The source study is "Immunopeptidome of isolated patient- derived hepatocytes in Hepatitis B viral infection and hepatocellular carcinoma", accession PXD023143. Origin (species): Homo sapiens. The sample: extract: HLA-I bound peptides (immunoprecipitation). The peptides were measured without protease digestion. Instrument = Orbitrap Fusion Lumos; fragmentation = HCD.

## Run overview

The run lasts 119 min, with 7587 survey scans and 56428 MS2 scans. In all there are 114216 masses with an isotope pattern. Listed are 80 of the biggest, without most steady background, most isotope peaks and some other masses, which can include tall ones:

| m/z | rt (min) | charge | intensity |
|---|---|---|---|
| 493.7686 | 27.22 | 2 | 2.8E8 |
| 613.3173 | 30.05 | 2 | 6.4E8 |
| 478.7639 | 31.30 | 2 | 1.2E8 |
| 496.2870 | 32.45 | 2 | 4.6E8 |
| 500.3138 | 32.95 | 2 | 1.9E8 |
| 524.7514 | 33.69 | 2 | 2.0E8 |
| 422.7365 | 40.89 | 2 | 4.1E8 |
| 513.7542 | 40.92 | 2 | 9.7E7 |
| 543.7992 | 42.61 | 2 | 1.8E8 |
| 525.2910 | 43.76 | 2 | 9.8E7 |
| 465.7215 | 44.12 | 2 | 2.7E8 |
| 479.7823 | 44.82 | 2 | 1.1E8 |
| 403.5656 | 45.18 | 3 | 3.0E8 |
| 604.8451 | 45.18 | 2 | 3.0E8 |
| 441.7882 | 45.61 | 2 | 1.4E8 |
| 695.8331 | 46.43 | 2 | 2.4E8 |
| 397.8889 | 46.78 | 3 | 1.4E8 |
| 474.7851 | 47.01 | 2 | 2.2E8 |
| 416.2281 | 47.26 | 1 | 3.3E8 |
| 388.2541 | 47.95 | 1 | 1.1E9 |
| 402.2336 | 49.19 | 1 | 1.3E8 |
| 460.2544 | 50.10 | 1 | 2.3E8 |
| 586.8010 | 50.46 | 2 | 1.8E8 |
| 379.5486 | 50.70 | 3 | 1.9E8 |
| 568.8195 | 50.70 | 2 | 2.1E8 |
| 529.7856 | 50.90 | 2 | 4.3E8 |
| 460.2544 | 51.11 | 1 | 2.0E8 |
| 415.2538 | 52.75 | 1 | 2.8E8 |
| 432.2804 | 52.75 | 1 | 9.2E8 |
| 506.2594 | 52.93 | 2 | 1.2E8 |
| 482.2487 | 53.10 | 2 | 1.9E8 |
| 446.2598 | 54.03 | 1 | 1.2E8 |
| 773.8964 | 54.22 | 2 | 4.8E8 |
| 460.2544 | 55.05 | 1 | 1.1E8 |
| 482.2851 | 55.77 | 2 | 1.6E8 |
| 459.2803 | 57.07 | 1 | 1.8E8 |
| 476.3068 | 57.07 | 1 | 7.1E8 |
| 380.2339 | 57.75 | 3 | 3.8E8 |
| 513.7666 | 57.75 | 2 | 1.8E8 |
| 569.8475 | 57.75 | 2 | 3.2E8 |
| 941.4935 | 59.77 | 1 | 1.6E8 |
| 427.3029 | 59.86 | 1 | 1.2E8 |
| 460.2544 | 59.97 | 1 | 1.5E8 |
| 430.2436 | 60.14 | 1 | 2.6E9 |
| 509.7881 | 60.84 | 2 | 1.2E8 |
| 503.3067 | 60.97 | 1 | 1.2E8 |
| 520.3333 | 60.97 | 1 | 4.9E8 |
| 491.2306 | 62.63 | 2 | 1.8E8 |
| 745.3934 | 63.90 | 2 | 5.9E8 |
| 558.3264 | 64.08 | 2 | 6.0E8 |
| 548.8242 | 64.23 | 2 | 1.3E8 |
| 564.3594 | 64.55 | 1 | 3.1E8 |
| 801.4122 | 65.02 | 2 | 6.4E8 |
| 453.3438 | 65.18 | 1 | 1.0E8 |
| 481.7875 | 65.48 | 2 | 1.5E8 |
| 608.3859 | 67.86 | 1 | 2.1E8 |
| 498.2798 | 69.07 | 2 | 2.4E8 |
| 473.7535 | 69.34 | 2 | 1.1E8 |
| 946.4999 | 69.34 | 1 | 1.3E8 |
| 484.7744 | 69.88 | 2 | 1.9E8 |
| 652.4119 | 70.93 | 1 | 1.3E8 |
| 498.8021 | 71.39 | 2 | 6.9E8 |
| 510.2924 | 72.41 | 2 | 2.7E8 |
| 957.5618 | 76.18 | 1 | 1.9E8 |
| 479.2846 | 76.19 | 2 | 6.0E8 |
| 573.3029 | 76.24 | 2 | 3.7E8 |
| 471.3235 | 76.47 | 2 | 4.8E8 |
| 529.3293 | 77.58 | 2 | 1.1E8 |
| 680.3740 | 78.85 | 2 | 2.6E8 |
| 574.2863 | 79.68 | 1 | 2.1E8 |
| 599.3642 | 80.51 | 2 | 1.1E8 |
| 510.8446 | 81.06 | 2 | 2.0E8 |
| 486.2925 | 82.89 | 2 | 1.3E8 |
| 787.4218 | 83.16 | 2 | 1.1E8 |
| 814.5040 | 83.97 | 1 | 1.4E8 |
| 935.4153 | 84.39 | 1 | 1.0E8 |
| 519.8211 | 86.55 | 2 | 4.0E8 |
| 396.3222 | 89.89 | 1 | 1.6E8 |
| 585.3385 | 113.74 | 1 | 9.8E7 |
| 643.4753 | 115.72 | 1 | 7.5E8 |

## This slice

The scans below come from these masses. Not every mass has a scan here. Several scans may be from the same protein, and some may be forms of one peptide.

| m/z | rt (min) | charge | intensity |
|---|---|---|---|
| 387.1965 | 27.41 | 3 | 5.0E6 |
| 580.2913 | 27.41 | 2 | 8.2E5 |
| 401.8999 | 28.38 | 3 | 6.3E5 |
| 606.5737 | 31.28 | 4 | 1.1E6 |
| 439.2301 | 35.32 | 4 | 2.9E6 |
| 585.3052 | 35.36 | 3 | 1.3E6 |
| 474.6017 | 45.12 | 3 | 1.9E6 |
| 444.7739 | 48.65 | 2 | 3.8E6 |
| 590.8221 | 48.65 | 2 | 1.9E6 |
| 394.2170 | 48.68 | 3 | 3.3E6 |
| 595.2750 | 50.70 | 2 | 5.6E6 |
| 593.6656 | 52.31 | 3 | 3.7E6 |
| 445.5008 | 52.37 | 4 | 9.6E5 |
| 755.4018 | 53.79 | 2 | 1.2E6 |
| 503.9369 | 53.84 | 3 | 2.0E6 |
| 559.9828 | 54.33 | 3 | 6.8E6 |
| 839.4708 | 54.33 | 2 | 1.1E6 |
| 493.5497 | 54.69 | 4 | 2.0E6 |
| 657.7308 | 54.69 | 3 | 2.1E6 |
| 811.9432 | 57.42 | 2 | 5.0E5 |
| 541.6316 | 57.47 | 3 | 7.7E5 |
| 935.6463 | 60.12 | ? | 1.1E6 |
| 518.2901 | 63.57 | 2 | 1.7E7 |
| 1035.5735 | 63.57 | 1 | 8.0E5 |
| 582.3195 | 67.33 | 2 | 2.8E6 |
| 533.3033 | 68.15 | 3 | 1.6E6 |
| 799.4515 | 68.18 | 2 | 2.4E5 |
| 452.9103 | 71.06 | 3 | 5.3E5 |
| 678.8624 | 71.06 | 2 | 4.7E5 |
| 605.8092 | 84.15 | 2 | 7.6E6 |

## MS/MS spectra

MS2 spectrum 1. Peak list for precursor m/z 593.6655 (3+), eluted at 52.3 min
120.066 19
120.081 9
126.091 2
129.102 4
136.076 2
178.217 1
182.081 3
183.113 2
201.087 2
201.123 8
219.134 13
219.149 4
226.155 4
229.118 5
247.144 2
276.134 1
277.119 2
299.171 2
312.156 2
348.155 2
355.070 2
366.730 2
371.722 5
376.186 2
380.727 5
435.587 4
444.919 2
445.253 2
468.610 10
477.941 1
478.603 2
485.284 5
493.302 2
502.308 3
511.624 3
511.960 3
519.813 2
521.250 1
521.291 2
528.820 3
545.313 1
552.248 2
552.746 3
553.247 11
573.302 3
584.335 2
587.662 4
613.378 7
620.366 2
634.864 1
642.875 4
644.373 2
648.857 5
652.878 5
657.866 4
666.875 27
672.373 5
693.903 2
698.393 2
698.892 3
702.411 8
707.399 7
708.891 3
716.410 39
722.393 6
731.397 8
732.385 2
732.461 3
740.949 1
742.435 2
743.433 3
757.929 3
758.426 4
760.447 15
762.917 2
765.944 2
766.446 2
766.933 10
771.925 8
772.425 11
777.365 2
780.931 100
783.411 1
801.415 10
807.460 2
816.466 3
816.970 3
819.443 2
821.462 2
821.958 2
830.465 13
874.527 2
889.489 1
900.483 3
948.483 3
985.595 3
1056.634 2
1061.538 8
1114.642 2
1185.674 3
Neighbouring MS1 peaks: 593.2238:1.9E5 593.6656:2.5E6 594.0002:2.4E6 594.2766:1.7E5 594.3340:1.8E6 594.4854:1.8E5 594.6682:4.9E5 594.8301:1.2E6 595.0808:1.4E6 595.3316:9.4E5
Peak annotations:
y1	120.066
y2	219.134
b4	485.284
b5	613.378
b6	760.447
b6^2+	380.727
b8	985.595
b8^2+	493.302
b9	1056.634
b9^2+	528.820
b10	1185.674
b11^2+	666.875
b12^2+	716.410
b13^2+	780.931
b14^2+	830.465
y2-18	201.123
b6-18	742.435
b6-18^2+	371.722
b9-18^2+	519.813
b10-18^2+	584.335
b11-18^2+	657.866
b12-18^2+	707.399
b13-18^2+	771.925
b13-17^2+	772.425
b14-18^2+	821.462
b14-17^2+	821.958
parent-18^3+	587.662
int(AE)	201.087
int(FV-28)	219.149
int(PK)	226.155
int(VE)	229.118
int(FV)	247.144
int(EF)	277.119
int(AEF)	348.155
int(EFV)	376.186
int(PKAEF)	573.302
int(PKAEFV)	672.373
F immonium	120.081
Potential peptides:
  RLSQKFPKAEFVEVT, probability 99%

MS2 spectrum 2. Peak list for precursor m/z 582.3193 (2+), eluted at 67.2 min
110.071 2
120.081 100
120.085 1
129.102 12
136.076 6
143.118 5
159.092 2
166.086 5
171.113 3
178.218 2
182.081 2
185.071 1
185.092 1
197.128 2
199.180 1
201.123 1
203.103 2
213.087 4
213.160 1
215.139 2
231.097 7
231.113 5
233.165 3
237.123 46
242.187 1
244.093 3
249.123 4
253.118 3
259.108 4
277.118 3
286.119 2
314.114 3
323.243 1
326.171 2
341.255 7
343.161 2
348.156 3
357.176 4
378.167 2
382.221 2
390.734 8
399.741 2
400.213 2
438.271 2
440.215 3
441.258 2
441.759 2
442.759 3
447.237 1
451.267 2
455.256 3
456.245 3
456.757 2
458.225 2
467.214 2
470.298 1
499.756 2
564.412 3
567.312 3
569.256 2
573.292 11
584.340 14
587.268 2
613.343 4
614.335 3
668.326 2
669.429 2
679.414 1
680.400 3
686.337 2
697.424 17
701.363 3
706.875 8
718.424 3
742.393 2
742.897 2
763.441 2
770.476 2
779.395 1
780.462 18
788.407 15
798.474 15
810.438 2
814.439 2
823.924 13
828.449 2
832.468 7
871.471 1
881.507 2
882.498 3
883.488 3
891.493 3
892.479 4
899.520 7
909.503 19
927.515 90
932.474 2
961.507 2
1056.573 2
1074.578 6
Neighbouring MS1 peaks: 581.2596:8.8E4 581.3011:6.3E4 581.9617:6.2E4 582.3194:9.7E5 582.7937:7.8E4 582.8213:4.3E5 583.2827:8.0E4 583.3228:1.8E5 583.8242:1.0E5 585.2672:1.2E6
Peak annotations:
y2	237.123
y4	467.214
b2	242.187
b3	341.255
b5	584.340
b6	697.424
b7	798.474
b7^2+	399.741
b8	927.515
b9	1074.578
y3-18	348.156
b3-18	323.243
b4-17	438.271
b5-17	567.312
b6-18	679.414
b6-17	680.400
b7-18	780.462
b7-18^2+	390.734
b8-18	909.503
b8-18^2+	455.256
b9-18	1056.573
a6	669.429
a7	770.476
a8	899.520
int(LT-18)	197.128
int(TE-28)	203.103
int(TE-18)	213.087
int(LV)	213.160
int(LT)	215.139
int(TE)	231.097
int(NE)	244.093
int(EF-28)	249.123
int(EF-18)	259.108
int(EF)	277.118
int(VNE)	343.161
int(NEL)	357.176
int(TEF)	378.167
int(LVNE)	456.245
int(NELT)	458.225
F immonium	120.081
Potential peptides:
  KLVNELTEFA, probability 99%

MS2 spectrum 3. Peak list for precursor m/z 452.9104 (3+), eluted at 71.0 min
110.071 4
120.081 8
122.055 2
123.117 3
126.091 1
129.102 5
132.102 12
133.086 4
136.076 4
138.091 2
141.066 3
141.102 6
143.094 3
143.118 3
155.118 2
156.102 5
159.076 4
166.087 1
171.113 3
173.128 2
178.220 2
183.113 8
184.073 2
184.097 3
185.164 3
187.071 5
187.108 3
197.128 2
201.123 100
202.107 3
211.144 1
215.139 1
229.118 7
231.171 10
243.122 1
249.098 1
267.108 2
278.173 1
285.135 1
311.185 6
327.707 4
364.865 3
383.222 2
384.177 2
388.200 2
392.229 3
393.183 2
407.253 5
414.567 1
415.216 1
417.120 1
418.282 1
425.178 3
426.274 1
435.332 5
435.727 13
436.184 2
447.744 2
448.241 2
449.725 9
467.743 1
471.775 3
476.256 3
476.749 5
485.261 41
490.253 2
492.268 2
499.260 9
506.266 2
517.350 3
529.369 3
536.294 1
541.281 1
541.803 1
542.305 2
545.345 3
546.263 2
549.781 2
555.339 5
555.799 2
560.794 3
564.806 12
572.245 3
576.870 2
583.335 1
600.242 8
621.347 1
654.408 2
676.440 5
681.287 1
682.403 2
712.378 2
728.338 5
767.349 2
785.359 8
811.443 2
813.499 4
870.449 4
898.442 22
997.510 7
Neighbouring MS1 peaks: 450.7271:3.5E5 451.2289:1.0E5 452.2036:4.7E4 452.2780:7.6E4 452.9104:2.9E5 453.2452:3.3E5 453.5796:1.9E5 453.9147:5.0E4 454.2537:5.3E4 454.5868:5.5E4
Peak annotations:
y1	132.102
y2	231.171
y5	529.369
y6	676.440
y7	813.499
y7^2+	407.253
y8^2+	471.775
y9^2+	536.294
y10^2+	564.806
y11^2+	621.347
y11^3+	414.567
b2	229.118
b6	681.287
y10-18^2+	555.799
a2	201.123
H immonium	110.071
F immonium	120.081
Potential peptides:
  DLGEEHFKGLVL, probability 99%

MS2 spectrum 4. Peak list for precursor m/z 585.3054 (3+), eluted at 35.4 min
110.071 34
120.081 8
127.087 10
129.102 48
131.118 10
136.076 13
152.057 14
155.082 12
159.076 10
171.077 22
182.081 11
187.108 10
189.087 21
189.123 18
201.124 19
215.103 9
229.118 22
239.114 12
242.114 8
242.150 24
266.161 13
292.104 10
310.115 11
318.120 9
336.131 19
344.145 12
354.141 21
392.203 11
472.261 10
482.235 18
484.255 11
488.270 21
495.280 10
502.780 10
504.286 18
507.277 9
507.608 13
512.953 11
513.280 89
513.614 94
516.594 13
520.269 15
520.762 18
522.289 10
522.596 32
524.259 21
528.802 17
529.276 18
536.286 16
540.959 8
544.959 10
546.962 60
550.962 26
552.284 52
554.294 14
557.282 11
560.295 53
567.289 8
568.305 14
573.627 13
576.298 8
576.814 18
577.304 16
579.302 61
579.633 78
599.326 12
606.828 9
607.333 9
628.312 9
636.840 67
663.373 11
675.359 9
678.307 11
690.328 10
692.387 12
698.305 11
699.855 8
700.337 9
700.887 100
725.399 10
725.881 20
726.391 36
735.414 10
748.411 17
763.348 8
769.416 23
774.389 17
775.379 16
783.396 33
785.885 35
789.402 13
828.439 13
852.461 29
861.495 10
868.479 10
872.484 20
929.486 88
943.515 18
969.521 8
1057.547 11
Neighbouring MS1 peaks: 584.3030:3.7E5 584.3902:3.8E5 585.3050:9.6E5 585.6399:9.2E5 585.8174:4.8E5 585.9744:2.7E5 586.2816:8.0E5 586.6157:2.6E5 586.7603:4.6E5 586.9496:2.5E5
Peak annotations:
y2	189.123
y6	735.414
y8	943.515
y8^2+	472.261
y9^2+	528.802
y11^2+	636.840
y12^2+	700.887
y13^2+	769.416
y13^3+	513.280
y14^3+	546.962
b3	354.141
b4	482.235
b6	698.305
b12^2+	725.881
b13^2+	783.396
b3-18	336.131
b13-18^2+	774.389
a2	189.087
parent-18^3+	579.302
parent-17^3+	579.633
H immonium	110.071
F immonium	120.081
y13^3+ isotope	513.614
Potential peptides:
  DTHKSEIAHRFKDLG, probability 99%

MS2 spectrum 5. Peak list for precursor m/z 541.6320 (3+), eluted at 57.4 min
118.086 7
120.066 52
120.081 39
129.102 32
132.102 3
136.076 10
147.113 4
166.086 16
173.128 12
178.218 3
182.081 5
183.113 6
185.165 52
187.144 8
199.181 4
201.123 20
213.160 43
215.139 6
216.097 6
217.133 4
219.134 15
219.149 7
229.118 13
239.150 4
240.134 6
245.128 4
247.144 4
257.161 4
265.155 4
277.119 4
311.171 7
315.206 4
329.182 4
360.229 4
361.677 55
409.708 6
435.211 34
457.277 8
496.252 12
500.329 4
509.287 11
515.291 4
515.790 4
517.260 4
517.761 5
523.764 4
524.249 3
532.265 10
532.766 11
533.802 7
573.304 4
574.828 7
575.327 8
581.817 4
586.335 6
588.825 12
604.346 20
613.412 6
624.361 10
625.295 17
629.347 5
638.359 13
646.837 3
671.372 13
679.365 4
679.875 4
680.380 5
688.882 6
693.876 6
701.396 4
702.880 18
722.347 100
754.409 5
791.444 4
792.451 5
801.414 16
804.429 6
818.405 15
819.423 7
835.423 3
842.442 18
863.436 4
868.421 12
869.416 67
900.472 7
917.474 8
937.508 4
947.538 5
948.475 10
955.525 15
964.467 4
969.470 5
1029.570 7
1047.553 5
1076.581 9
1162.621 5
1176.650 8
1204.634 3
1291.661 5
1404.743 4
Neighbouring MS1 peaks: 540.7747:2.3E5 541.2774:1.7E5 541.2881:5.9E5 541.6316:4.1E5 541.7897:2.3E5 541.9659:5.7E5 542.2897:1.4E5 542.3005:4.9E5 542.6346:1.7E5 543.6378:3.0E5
Compared with scan 1, this peptide measures about 156.10 Da lighter. The peaks in common include that scan's y1 and y2. Shifted by that mass, divided by the ion's charge: scan 1's b4 to 329.182 (b3 here), b5 to 457.277 (b4 here), b6 to 604.346 (b5 here), b10 to 1029.570 (b9 here), b11^2+ to 588.825 (b10^2+ here).
Peak annotations:
y1	120.066
y2	219.134
b2	201.123
b3	329.182
b4	457.277
b5	604.346
b6	701.396
b9	1029.570
b9^2+	515.291
b10	1176.650
b10^2+	588.825
b11^2+	638.359
b12	1404.743
b12^2+	702.880
b2-18	183.113
b3-18	311.171
b5-18	586.335
b12-18^2+	693.876
a2	173.128
int(PKAEF)	573.304
F immonium	120.081
b9^2+ isotope	515.790
Potential peptides:
  LSQKFPKAEFVEVT, probability 99%
Further peaks fit a co-eluting peptide: VIFPEGTRY (2+, m/z 541.29): y1 182.081, b2 213.160, b3 360.229, y4 496.252, y5 625.295, y6 722.347, y7 869.416

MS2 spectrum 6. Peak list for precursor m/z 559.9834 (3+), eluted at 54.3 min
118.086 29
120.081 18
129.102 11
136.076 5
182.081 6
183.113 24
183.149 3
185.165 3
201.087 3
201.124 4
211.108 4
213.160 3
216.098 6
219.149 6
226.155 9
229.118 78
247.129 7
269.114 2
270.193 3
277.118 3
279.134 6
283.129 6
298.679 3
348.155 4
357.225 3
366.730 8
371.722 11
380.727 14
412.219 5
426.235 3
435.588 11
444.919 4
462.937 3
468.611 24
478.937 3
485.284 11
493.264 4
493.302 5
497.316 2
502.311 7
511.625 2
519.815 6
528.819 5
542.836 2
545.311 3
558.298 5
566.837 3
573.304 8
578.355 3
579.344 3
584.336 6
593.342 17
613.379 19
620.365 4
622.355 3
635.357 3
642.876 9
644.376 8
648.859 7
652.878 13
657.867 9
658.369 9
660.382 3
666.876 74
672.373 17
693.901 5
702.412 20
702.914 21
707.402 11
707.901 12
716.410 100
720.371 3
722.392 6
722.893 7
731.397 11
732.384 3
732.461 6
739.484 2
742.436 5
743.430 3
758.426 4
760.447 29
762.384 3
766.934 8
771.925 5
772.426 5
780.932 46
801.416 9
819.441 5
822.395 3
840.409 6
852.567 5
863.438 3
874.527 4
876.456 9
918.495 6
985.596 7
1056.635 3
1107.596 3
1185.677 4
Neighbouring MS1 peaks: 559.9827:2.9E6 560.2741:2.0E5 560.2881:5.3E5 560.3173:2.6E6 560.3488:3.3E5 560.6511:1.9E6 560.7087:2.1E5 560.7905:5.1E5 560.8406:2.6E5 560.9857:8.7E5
Relative to scan 1, the neutral mass is about 101.05 Da lighter. The peaks in common include that scan's b8, b8^2+, b9, b9^2+, b10, b11^2+, b12^2+ and b13^2+. Shifted by that mass: scan 1's y2 to 118.086 (y1 here).
Peak annotations:
y1	118.086
y2	247.129
y4	493.264
y8	918.495
b2	270.193
b3	357.225
b4	485.284
b5	613.379
b6	760.447
b6^2+	380.727
b8	985.596
b8^2+	493.302
b9	1056.635
b9^2+	528.819
b10	1185.677
b10^2+	593.342
b11^2+	666.876
b12^2+	716.410
b13^2+	780.932
y2-18	229.118
b5-17^2+	298.679
b6-18	742.436
b6-18^2+	371.722
b9-18^2+	519.815
b10-18^2+	584.336
b11-18^2+	657.867
b11-17^2+	658.369
b12-18^2+	707.402
b12-17^2+	707.901
b13-18^2+	771.925
int(LS-18)	183.113
int(AE)	201.087
int(LS)	201.124
int(SQ)	216.098
int(PK)	226.155
int(EF)	277.118
int(AEF)	348.155
int(PKAE)	426.235
int(PKAEF)	573.304
int(PKAEFV)	672.373
F immonium	120.081
b13-18^2+ isotope	772.426
Potential peptides:
  RLSQKFPKAEFVEV, probability 99%

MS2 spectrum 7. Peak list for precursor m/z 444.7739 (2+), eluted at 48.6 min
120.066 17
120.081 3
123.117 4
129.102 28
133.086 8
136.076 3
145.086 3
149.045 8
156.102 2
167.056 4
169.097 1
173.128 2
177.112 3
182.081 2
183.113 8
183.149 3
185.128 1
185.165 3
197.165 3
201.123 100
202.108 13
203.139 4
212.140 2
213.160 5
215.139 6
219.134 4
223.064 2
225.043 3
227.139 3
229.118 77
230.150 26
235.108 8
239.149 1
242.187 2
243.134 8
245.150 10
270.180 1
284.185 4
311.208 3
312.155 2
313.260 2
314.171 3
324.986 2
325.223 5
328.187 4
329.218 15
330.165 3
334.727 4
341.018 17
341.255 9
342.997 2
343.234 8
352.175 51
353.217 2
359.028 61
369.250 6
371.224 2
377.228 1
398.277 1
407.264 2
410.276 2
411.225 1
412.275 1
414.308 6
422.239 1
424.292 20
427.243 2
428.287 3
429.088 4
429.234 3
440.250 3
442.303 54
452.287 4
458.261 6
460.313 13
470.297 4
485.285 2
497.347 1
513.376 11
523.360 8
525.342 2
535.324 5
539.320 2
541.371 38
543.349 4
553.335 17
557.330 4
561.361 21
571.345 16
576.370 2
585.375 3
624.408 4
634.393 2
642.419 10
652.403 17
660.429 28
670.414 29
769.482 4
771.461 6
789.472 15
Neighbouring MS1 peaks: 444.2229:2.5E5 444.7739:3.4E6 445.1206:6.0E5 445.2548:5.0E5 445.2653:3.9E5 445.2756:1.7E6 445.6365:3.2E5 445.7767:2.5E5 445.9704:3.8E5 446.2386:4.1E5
Peak annotations:
y1	120.066
y2	219.134
y4	460.313
y5	561.361
y6	660.429
y7	789.472
b2	229.118
b3	328.187
b4	429.234
b5	557.330
b6	670.414
b7	769.482
y4-18	442.303
y5-18	543.349
y6-18	642.419
y7-18	771.461
b4-18	411.225
b5-18	539.320
b6-18	652.403
a2	201.123
int(LV-28)	185.165
int(TK-18)	212.140
int(LV)	213.160
int(TK)	230.150
int(KL)	242.187
int(VTK-18)	311.208
int(EVT-18)	312.155
int(TKL-18)	325.223
int(VTK)	329.218
int(EVT)	330.165
int(KLV)	341.255
int(TKL)	343.234
int(EVTK)	458.261
Potential peptides:
  VEVTKLVT, probability 99%

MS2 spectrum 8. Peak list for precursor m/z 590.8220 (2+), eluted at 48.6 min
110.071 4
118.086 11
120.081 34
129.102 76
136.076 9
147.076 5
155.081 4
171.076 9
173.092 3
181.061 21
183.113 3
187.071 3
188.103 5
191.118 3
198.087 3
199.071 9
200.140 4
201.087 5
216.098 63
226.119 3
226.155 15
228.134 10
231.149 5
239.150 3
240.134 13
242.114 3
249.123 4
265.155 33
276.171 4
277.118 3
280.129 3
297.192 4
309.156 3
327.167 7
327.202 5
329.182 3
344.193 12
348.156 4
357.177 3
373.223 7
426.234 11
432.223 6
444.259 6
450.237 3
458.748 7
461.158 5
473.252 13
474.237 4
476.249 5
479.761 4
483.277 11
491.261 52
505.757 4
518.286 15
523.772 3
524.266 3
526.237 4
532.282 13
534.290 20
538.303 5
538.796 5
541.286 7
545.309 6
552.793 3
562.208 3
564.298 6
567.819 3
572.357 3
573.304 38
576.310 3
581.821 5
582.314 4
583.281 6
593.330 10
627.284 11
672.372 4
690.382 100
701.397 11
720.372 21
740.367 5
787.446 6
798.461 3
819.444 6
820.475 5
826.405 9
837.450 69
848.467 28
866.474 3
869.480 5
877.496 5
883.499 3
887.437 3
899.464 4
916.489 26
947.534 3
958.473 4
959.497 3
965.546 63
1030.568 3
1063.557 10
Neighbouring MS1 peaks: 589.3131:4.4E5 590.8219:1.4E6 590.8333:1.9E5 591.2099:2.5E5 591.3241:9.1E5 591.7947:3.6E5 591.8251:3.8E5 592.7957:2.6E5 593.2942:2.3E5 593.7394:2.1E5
Peak annotations:
y1	118.086
y2	265.155
y5	593.330
y6	690.382
y7	837.450
y8	965.546
y8^2+	483.277
b2	216.098
b3	344.193
b4	491.261
b7	787.446
b8	916.489
b8^2+	458.748
b9	1063.557
b9^2+	532.282
y6-18	672.372
y7-18	819.444
y8-18	947.534
y9-18^2+	538.303
y9-17^2+	538.796
b2-18	198.087
b2-17	199.071
b3-17	327.167
b4-18	473.252
b4-17	474.237
b8-17	899.464
b8-17^2+	450.237
b9-17^2+	523.772
a2	188.103
parent-18^2+	581.821
parent-17^2+	582.314
int(AE-28)	173.092
int(KA)	200.140
int(AE)	201.087
int(PK)	226.155
int(EF-28)	249.123
int(KF)	276.171
int(EF)	277.118
int(PKA)	297.192
int(KAE)	329.182
int(AEF)	348.156
int(KFP)	373.223
int(PKAE)	426.234
int(FPKA)	444.259
int(KAEF)	476.249
int(PKAEF)	573.304
F immonium	120.081
Potential peptides:
  SQKFPKAEFV, probability 99%

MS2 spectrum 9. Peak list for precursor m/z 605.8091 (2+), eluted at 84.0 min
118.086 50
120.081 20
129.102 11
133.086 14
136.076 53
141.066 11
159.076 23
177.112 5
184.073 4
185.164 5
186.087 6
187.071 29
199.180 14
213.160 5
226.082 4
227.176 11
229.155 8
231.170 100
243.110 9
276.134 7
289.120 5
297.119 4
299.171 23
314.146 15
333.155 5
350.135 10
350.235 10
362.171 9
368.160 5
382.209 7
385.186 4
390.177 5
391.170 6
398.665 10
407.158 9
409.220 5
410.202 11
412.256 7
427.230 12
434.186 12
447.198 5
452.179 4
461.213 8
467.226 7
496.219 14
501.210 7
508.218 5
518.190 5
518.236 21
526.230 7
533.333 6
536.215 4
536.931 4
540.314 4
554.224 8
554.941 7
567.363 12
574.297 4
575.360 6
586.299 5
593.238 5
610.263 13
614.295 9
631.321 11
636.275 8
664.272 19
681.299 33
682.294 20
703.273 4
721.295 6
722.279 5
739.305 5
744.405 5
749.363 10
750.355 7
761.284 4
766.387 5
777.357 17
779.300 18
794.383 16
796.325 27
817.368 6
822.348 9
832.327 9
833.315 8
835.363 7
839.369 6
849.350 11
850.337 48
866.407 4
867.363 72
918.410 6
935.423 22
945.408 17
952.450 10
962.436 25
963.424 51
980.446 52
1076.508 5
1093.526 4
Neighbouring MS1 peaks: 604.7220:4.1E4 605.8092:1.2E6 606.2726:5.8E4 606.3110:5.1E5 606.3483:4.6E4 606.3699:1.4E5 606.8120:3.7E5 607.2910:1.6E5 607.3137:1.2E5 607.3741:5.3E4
Peak annotations:
y1	118.086
y2	231.170
b2	187.071
b3	350.135
b4	407.158
b5	554.224
b7	796.325
b8	867.363
b9	980.446
b10	1093.526
y2-18	213.160
b5-18	536.215
b6-18	664.272
b7-17	779.300
b8-18	849.350
b8-17	850.337
b9-18	962.436
b9-17	963.424
b10-17	1076.508
a2	159.076
a5	526.230
a8	839.369
a9	952.450
int(NA)	186.087
int(LI-28)	199.180
int(LI)	227.176
int(QN)	243.110
int(FQ)	276.134
int(NAL)	299.171
int(QNA)	314.146
int(GFQ)	333.155
int(YGF)	368.160
int(FQN)	390.177
int(NALI)	412.256
int(QNAL)	427.230
int(GFQN)	447.198
int(FQNA)	461.213
int(YGFQ)	496.219
F immonium	120.081
Y immonium	136.076
Potential peptides:
  GEYGFQNALIV, probability 99%

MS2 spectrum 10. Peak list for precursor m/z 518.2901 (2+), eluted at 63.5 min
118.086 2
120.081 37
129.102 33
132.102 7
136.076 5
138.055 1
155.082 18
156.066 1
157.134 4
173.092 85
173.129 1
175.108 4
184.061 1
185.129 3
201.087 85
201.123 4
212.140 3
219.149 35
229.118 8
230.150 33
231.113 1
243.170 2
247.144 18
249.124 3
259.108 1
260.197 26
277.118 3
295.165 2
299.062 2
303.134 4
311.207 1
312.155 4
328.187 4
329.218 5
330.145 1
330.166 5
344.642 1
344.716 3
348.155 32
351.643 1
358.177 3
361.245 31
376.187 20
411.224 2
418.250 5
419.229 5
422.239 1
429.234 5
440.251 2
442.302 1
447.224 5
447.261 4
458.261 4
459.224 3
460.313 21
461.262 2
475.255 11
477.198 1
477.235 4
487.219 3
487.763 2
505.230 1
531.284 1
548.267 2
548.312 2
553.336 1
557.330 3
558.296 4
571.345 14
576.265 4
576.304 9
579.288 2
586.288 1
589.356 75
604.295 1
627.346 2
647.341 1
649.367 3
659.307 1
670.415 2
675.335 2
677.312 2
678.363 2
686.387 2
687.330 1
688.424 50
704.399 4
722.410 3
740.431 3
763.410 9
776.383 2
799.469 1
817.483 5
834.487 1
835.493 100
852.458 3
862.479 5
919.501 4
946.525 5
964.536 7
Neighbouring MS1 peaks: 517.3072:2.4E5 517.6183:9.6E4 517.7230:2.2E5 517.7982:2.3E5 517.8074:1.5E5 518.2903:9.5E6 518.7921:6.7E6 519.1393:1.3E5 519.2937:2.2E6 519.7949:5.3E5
Peak annotations:
y1	132.102
y2	260.197
y3	361.245
y4	460.313
y5	589.356
y6	688.424
y6^2+	344.716
y7	835.493
y7^2+	418.250
y8	964.536
b2	201.087
b3	348.155
b4	447.224
b5	576.265
b6	675.335
b7	776.383
y2-17	243.170
y4-18	442.302
y5-18	571.345
y6-18	670.415
y7-18	817.483
y8-18	946.525
b3-18	330.145
a2	173.092
a4	419.229
a6	647.341
int(VT-28)	173.129
int(VT)	201.123
int(TK-18)	212.140
int(FV-28)	219.149
int(VE)	229.118
int(TK)	230.150
int(FV)	247.144
int(EF-28)	249.124
int(EF-18)	259.108
int(EF)	277.118
int(VTK-18)	311.207
int(EVT-18)	312.155
int(VEV)	328.187
int(VTK)	329.218
int(EVT)	330.166
int(EFV-18)	358.177
int(EFV)	376.187
int(VEVT)	429.234
int(EVTK)	458.261
int(FVEV)	475.255
int(EFVE)	505.230
F immonium	120.081
Potential peptides:
  AEFVEVTKL, probability 99%

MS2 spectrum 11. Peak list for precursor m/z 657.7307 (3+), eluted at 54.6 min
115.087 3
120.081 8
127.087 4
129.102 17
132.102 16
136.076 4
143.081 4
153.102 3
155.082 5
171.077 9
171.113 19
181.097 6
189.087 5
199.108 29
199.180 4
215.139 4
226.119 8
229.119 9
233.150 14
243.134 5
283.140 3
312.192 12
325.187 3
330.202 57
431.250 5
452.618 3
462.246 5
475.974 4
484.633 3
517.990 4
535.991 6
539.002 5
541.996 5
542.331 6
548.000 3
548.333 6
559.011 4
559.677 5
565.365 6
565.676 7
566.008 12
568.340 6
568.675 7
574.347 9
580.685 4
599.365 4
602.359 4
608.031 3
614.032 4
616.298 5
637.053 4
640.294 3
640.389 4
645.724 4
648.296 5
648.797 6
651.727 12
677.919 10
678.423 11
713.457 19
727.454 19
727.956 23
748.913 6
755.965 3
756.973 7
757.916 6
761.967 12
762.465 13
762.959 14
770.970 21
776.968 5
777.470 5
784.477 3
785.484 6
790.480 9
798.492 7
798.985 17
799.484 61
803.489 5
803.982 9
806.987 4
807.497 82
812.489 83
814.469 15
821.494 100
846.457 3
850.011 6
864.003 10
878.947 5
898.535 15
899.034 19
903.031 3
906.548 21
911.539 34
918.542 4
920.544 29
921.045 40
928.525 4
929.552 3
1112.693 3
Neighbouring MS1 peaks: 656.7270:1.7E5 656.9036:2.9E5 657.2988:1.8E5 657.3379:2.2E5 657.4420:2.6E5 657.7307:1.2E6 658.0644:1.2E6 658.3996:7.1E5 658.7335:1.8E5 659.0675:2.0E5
Peak annotations:
y1	132.102
y2	233.150
y3	330.202
y4	431.250
y16^2+	929.552
b9^2+	565.365
b11^2+	677.919
b12^2+	727.454
b13^2+	770.970
b14^2+	821.494
b16^2+	920.544
y2-18	215.139
y3-18	312.192
y14-18^2+	814.469
y15-18^2+	864.003
b9-17	1112.693
b13-18^2+	761.967
b14-18^2+	812.489
b16-18^2+	911.539
a2	199.180
parent-18^3+	651.727
int(ST-18)	171.077
int(TP-28)	171.113
int(TP-18)	181.097
int(ST)	189.087
int(TP)	199.108
int(PQ)	226.119
int(VPQ)	325.187
Y immonium	136.076
b11^2+ isotope	678.423
b12^2+ isotope	727.956
b13-18^2+ isotope	762.465
b16^2+ isotope	921.045
Potential peptides:
  LIVRYTRKVPQVSTPTL, probability 99%

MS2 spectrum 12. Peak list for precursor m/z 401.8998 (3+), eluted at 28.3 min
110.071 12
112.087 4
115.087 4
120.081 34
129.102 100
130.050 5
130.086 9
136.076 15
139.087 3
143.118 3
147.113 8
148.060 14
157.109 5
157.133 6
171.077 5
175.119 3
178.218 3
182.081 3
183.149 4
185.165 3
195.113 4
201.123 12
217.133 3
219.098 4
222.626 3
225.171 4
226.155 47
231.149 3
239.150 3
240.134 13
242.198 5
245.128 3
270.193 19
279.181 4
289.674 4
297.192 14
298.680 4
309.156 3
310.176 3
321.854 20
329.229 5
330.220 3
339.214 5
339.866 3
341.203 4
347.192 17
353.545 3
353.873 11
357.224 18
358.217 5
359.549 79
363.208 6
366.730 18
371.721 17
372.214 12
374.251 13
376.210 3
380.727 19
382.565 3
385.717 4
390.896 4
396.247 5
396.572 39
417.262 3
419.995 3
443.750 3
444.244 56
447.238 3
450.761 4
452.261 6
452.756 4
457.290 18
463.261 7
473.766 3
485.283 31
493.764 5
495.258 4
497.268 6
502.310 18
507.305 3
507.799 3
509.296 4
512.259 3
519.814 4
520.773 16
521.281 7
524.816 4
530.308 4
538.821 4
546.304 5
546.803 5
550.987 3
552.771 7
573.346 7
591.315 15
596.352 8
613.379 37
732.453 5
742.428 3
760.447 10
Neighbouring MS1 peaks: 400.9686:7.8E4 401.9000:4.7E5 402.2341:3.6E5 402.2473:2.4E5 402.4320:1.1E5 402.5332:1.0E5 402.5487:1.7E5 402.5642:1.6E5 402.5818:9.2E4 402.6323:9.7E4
Compared with scan 6, the neutral mass is about 474.25 Da lighter. The peaks in common include scan 6's b2, b3, b4, b5, b6 and b6^2+. Shifted by that mass: that scan's y8 to 444.244 (y4 here).
Peak annotations:
y1	148.060
y2	219.098
y3	347.192
y4	444.244
y4^2+	222.626
y5	591.315
b2	270.193
b3	357.224
b4	485.283
b5	613.379
b6	760.447
b6^2+	380.727
y1-18	130.050
b3-18	339.214
b5-17	596.352
b5-17^2+	298.680
b6-18^2+	371.721
b6-17^2+	372.214
b9-18^2+	519.814
a2	242.198
a3	329.229
a4	457.290
a6	732.453
int(PKA)	297.192
R-17 immonium	112.087
F immonium	120.081
Potential peptides:
  RLSQKFPKAE, probability 99%

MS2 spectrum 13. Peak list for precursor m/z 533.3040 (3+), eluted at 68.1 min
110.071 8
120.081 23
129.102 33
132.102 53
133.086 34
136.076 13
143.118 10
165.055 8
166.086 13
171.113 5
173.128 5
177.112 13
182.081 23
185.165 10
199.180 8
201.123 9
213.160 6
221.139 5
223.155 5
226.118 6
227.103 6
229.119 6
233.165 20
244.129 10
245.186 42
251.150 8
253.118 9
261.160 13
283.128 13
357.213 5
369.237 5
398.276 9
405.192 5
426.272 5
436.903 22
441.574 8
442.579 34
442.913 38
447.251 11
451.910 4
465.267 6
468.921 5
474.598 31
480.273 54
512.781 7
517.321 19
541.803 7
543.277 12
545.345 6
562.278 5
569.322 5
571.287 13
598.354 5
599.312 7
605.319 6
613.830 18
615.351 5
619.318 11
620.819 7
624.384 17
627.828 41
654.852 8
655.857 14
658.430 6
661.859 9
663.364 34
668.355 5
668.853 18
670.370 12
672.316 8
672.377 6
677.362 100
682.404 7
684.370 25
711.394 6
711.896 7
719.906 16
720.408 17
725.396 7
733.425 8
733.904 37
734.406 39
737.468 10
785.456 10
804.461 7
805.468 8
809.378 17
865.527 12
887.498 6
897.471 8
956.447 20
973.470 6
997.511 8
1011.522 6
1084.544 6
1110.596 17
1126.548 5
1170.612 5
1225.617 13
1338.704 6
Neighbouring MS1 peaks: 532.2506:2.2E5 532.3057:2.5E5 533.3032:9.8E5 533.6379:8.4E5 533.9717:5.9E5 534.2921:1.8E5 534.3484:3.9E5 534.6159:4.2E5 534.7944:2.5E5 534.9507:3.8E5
Peak annotations:
y1	132.102
y2	245.186
b2	244.129
b3	357.213
b5	543.277
b6	672.316
b7	809.378
b7^2+	405.192
b8	956.447
b9	1084.544
b10^2+	571.287
b11^2+	627.828
b12^2+	677.362
b13^2+	733.904
b2-18	226.118
b2-17	227.103
b10-18^2+	562.278
b11-17^2+	619.318
b12-18^2+	668.355
b12-17^2+	668.853
b13-17^2+	725.396
int(KGLV)	398.276
H immonium	110.071
F immonium	120.081
b13^2+ isotope	734.406
Potential peptides:
  KDLGEEHFKGLVLI, probability 99%

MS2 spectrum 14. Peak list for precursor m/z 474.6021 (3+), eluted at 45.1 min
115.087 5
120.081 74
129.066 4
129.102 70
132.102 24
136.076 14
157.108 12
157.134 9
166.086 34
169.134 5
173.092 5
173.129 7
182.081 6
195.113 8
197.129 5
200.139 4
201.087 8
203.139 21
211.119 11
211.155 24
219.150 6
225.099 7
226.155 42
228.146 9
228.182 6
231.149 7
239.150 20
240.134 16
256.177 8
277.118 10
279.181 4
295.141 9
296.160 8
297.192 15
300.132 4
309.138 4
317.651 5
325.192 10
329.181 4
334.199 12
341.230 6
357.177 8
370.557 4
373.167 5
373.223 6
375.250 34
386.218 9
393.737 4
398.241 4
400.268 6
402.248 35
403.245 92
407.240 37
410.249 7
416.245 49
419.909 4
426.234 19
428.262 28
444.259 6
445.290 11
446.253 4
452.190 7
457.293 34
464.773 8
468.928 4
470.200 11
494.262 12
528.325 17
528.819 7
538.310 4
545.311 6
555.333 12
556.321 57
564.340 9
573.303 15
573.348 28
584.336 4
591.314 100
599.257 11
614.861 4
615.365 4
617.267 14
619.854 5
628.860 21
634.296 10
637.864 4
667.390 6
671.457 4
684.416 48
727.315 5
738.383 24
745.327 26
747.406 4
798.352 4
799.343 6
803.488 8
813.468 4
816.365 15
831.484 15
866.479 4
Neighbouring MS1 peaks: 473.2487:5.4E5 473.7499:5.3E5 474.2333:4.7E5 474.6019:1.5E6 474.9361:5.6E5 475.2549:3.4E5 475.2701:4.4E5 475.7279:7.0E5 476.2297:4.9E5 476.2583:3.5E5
Peak annotations:
y1	166.086
y4	494.262
y5	591.314
y5^2+	296.160
y6	738.383
y7	866.479
b2	228.146
b3	341.230
b4	428.262
b5	556.321
b6	684.416
b7	831.484
b7^2+	416.245
b8^2+	464.773
b9^2+	528.819
b10^2+	564.340
b11^2+	628.860
y2-18	277.118
y5-18	573.303
b2-17	211.119
b4-18	410.249
b5-18	538.310
b6-17	667.390
b6-17^2+	334.199
b7-18	813.468
b7-18^2+	407.240
b10-18^2+	555.333
b11-18^2+	619.854
a4	400.268
a5	528.325
a7	803.488
parent-17^3+	468.928
int(AE-28)	173.092
int(KA)	200.139
int(AE)	201.087
int(PK)	226.155
int(PKA)	297.192
int(LSQ)	329.181
int(KFP)	373.223
int(PKAE)	426.234
int(FPKA)	444.259
F immonium	120.081
Potential peptides:
  ARLSQKFPKAEF, probability 99%

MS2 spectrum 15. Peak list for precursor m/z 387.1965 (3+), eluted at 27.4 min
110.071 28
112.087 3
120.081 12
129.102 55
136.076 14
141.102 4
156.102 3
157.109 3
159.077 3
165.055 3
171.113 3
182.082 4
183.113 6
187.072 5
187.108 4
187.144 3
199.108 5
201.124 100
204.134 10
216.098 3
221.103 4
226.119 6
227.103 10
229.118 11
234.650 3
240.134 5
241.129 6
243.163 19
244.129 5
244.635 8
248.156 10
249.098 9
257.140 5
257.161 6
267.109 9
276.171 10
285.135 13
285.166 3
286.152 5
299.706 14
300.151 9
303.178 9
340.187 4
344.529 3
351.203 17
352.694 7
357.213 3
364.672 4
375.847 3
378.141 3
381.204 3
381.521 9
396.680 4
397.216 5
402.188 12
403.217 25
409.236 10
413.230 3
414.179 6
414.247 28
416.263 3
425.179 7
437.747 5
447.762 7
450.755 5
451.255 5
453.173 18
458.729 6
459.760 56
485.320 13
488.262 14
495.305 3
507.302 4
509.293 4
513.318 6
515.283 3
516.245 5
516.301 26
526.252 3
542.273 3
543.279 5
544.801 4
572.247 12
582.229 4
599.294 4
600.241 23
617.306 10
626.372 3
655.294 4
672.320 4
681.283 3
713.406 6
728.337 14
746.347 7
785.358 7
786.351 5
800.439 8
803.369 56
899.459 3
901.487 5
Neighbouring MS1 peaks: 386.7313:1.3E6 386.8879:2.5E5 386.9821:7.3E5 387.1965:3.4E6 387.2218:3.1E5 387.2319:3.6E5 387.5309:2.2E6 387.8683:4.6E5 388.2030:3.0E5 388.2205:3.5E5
Against scan 13, the neutral mass is about 438.32 Da lighter. Shared peaks include that scan's b2, b3, b5 and b6.
Peak annotations:
y2	204.134
y3	351.203
y4	488.262
y4^2+	244.635
y5	617.306
y6	746.347
y7	803.369
y7^2+	402.188
y8^2+	458.729
y9^2+	516.245
b2	244.129
b3	357.213
b5	543.279
b6	672.320
y2-17	187.108
y5-18	599.294
y5-18^2+	300.151
y6-18	728.337
y6-18^2+	364.672
y7-18	785.358
b2-18	226.119
b2-17	227.103
b3-17	340.187
b4-17^2+	199.108
b5-17	526.252
b6-17	655.294
b7-17^2+	396.680
a5	515.283
parent-17^3+	381.521
int(HFK)	413.230
int(EHF)	414.179
int(GEEH)	453.173
int(EHFK)	542.273
H immonium	110.071
F immonium	120.081
Potential peptides:
  KDLGEEHFKG, probability 99%

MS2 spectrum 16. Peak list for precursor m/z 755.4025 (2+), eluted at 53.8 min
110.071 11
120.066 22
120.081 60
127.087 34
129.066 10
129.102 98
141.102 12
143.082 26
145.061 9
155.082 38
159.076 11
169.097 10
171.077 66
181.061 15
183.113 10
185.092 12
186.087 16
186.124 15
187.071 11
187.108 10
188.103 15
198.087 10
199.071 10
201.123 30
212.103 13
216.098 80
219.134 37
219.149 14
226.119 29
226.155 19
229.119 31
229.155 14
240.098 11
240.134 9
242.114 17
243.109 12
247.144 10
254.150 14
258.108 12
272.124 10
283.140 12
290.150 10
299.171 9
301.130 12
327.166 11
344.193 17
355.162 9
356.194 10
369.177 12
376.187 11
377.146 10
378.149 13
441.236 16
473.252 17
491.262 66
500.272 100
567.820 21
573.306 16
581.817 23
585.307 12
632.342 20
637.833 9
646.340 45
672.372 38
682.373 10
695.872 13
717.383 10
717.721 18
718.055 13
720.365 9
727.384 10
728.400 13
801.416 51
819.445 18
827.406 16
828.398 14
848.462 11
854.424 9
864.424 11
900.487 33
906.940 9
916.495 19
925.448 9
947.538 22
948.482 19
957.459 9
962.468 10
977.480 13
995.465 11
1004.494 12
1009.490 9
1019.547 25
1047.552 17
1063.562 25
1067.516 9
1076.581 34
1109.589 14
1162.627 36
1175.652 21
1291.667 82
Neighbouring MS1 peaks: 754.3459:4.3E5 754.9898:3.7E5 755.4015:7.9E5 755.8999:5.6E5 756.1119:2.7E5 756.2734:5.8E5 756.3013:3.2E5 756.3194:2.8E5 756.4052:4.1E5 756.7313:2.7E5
Relative to scan 5, this peptide measures about 113.08 Da lighter. The peaks in common include scan 5's y1 and y2. Shifted by that mass: that scan's b3 to 216.098 (b2 here), b4 to 344.193 (b3 here), b5 to 491.262 (b4 here), b9 to 916.495 (b8 here), b10 to 1063.562 (b9 here).
Peak annotations:
y1	120.066
y2	219.134
y9	1019.547
b2	216.098
b3	344.193
b4	491.262
b8	916.495
b9	1063.562
b10	1162.627
b10^2+	581.817
b11	1291.667
b11^2+	646.340
b12^2+	695.872
y2-18	201.123
b2-18	198.087
b2-17	199.071
b3-17	327.166
b4-18	473.252
b10-17^2+	573.306
a2	188.103
int(EFV)	376.187
int(PKAEFV)	672.372
F immonium	120.081
Potential peptides:
  SQKFPKAEFVEVT, probability 99%

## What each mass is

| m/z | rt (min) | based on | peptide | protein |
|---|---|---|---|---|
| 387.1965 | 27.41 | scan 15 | KDLGEEHFKG | ALB of Bos taurus, a contaminant |
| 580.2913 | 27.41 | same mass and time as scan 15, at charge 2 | KDLGEEHFKG | ALB of Bos taurus, a contaminant |
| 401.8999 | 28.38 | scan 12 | RLSQKFPKAE | ALB of Bos taurus, a contaminant |
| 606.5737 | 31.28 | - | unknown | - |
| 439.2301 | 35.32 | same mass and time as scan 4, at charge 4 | DTHKSEIAHRFKDLG | ALB of Bos taurus, a contaminant |
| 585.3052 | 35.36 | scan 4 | DTHKSEIAHRFKDLG | ALB of Bos taurus, a contaminant |
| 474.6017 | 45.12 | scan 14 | ARLSQKFPKAEF | ALB of Bos taurus, a contaminant |
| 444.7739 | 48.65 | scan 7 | VEVTKLVT | ALB of Bos taurus, a contaminant |
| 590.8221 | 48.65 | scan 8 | SQKFPKAEFV | ALB of Bos taurus, a contaminant |
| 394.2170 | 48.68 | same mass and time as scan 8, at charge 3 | SQKFPKAEFV | ALB of Bos taurus, a contaminant |
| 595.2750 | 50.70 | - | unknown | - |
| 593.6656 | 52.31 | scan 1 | RLSQKFPKAEFVEVT | ALB of Bos taurus, a contaminant |
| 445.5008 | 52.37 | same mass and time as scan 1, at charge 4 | RLSQKFPKAEFVEVT | ALB of Bos taurus, a contaminant |
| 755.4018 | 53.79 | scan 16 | SQKFPKAEFVEVT | ALB of Bos taurus, a contaminant |
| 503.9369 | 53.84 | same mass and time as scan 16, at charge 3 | SQKFPKAEFVEVT | ALB of Bos taurus, a contaminant |
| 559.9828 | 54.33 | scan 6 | RLSQKFPKAEFVEV | ALB of Bos taurus, a contaminant |
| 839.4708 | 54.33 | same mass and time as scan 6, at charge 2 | RLSQKFPKAEFVEV | ALB of Bos taurus, a contaminant |
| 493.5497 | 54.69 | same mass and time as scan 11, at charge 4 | LIVRYTRKVPQVSTPTL | ALB of Bos taurus, a contaminant |
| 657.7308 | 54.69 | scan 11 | LIVRYTRKVPQVSTPTL | ALB of Bos taurus, a contaminant |
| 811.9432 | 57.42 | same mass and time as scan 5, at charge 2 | LSQKFPKAEFVEVT | ALB of Bos taurus, a contaminant |
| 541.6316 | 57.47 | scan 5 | LSQKFPKAEFVEVT | ALB of Bos taurus, a contaminant |
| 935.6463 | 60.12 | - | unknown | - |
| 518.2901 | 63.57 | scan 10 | AEFVEVTKL | ALB of Bos taurus, a contaminant |
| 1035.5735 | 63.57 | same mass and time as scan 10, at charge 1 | AEFVEVTKL | ALB of Bos taurus, a contaminant |
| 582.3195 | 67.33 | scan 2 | KLVNELTEFA | ALB of Bos taurus, a contaminant |
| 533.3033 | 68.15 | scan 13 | KDLGEEHFKGLVLI | ALB of Bos taurus, a contaminant |
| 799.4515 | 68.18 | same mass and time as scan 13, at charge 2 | KDLGEEHFKGLVLI | ALB of Bos taurus, a contaminant |
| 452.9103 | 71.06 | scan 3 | DLGEEHFKGLVL | ALB of Bos taurus, a contaminant |
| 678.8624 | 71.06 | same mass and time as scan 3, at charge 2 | DLGEEHFKGLVL | ALB of Bos taurus, a contaminant |
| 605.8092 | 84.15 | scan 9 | GEYGFQNALIV | ALB of Bos taurus, a contaminant |

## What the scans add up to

- Scans 1, 2, 3, 4, 5, 6, 7, 8, 9, 10, 11, 12, 13, 14, 15 and 16: 16 peptides of Albumin (ALB, P02769, Bos taurus), a common contaminant. These scans cover residues 25-49, 65-74, 240-259 and 422-446 of its 607 residues.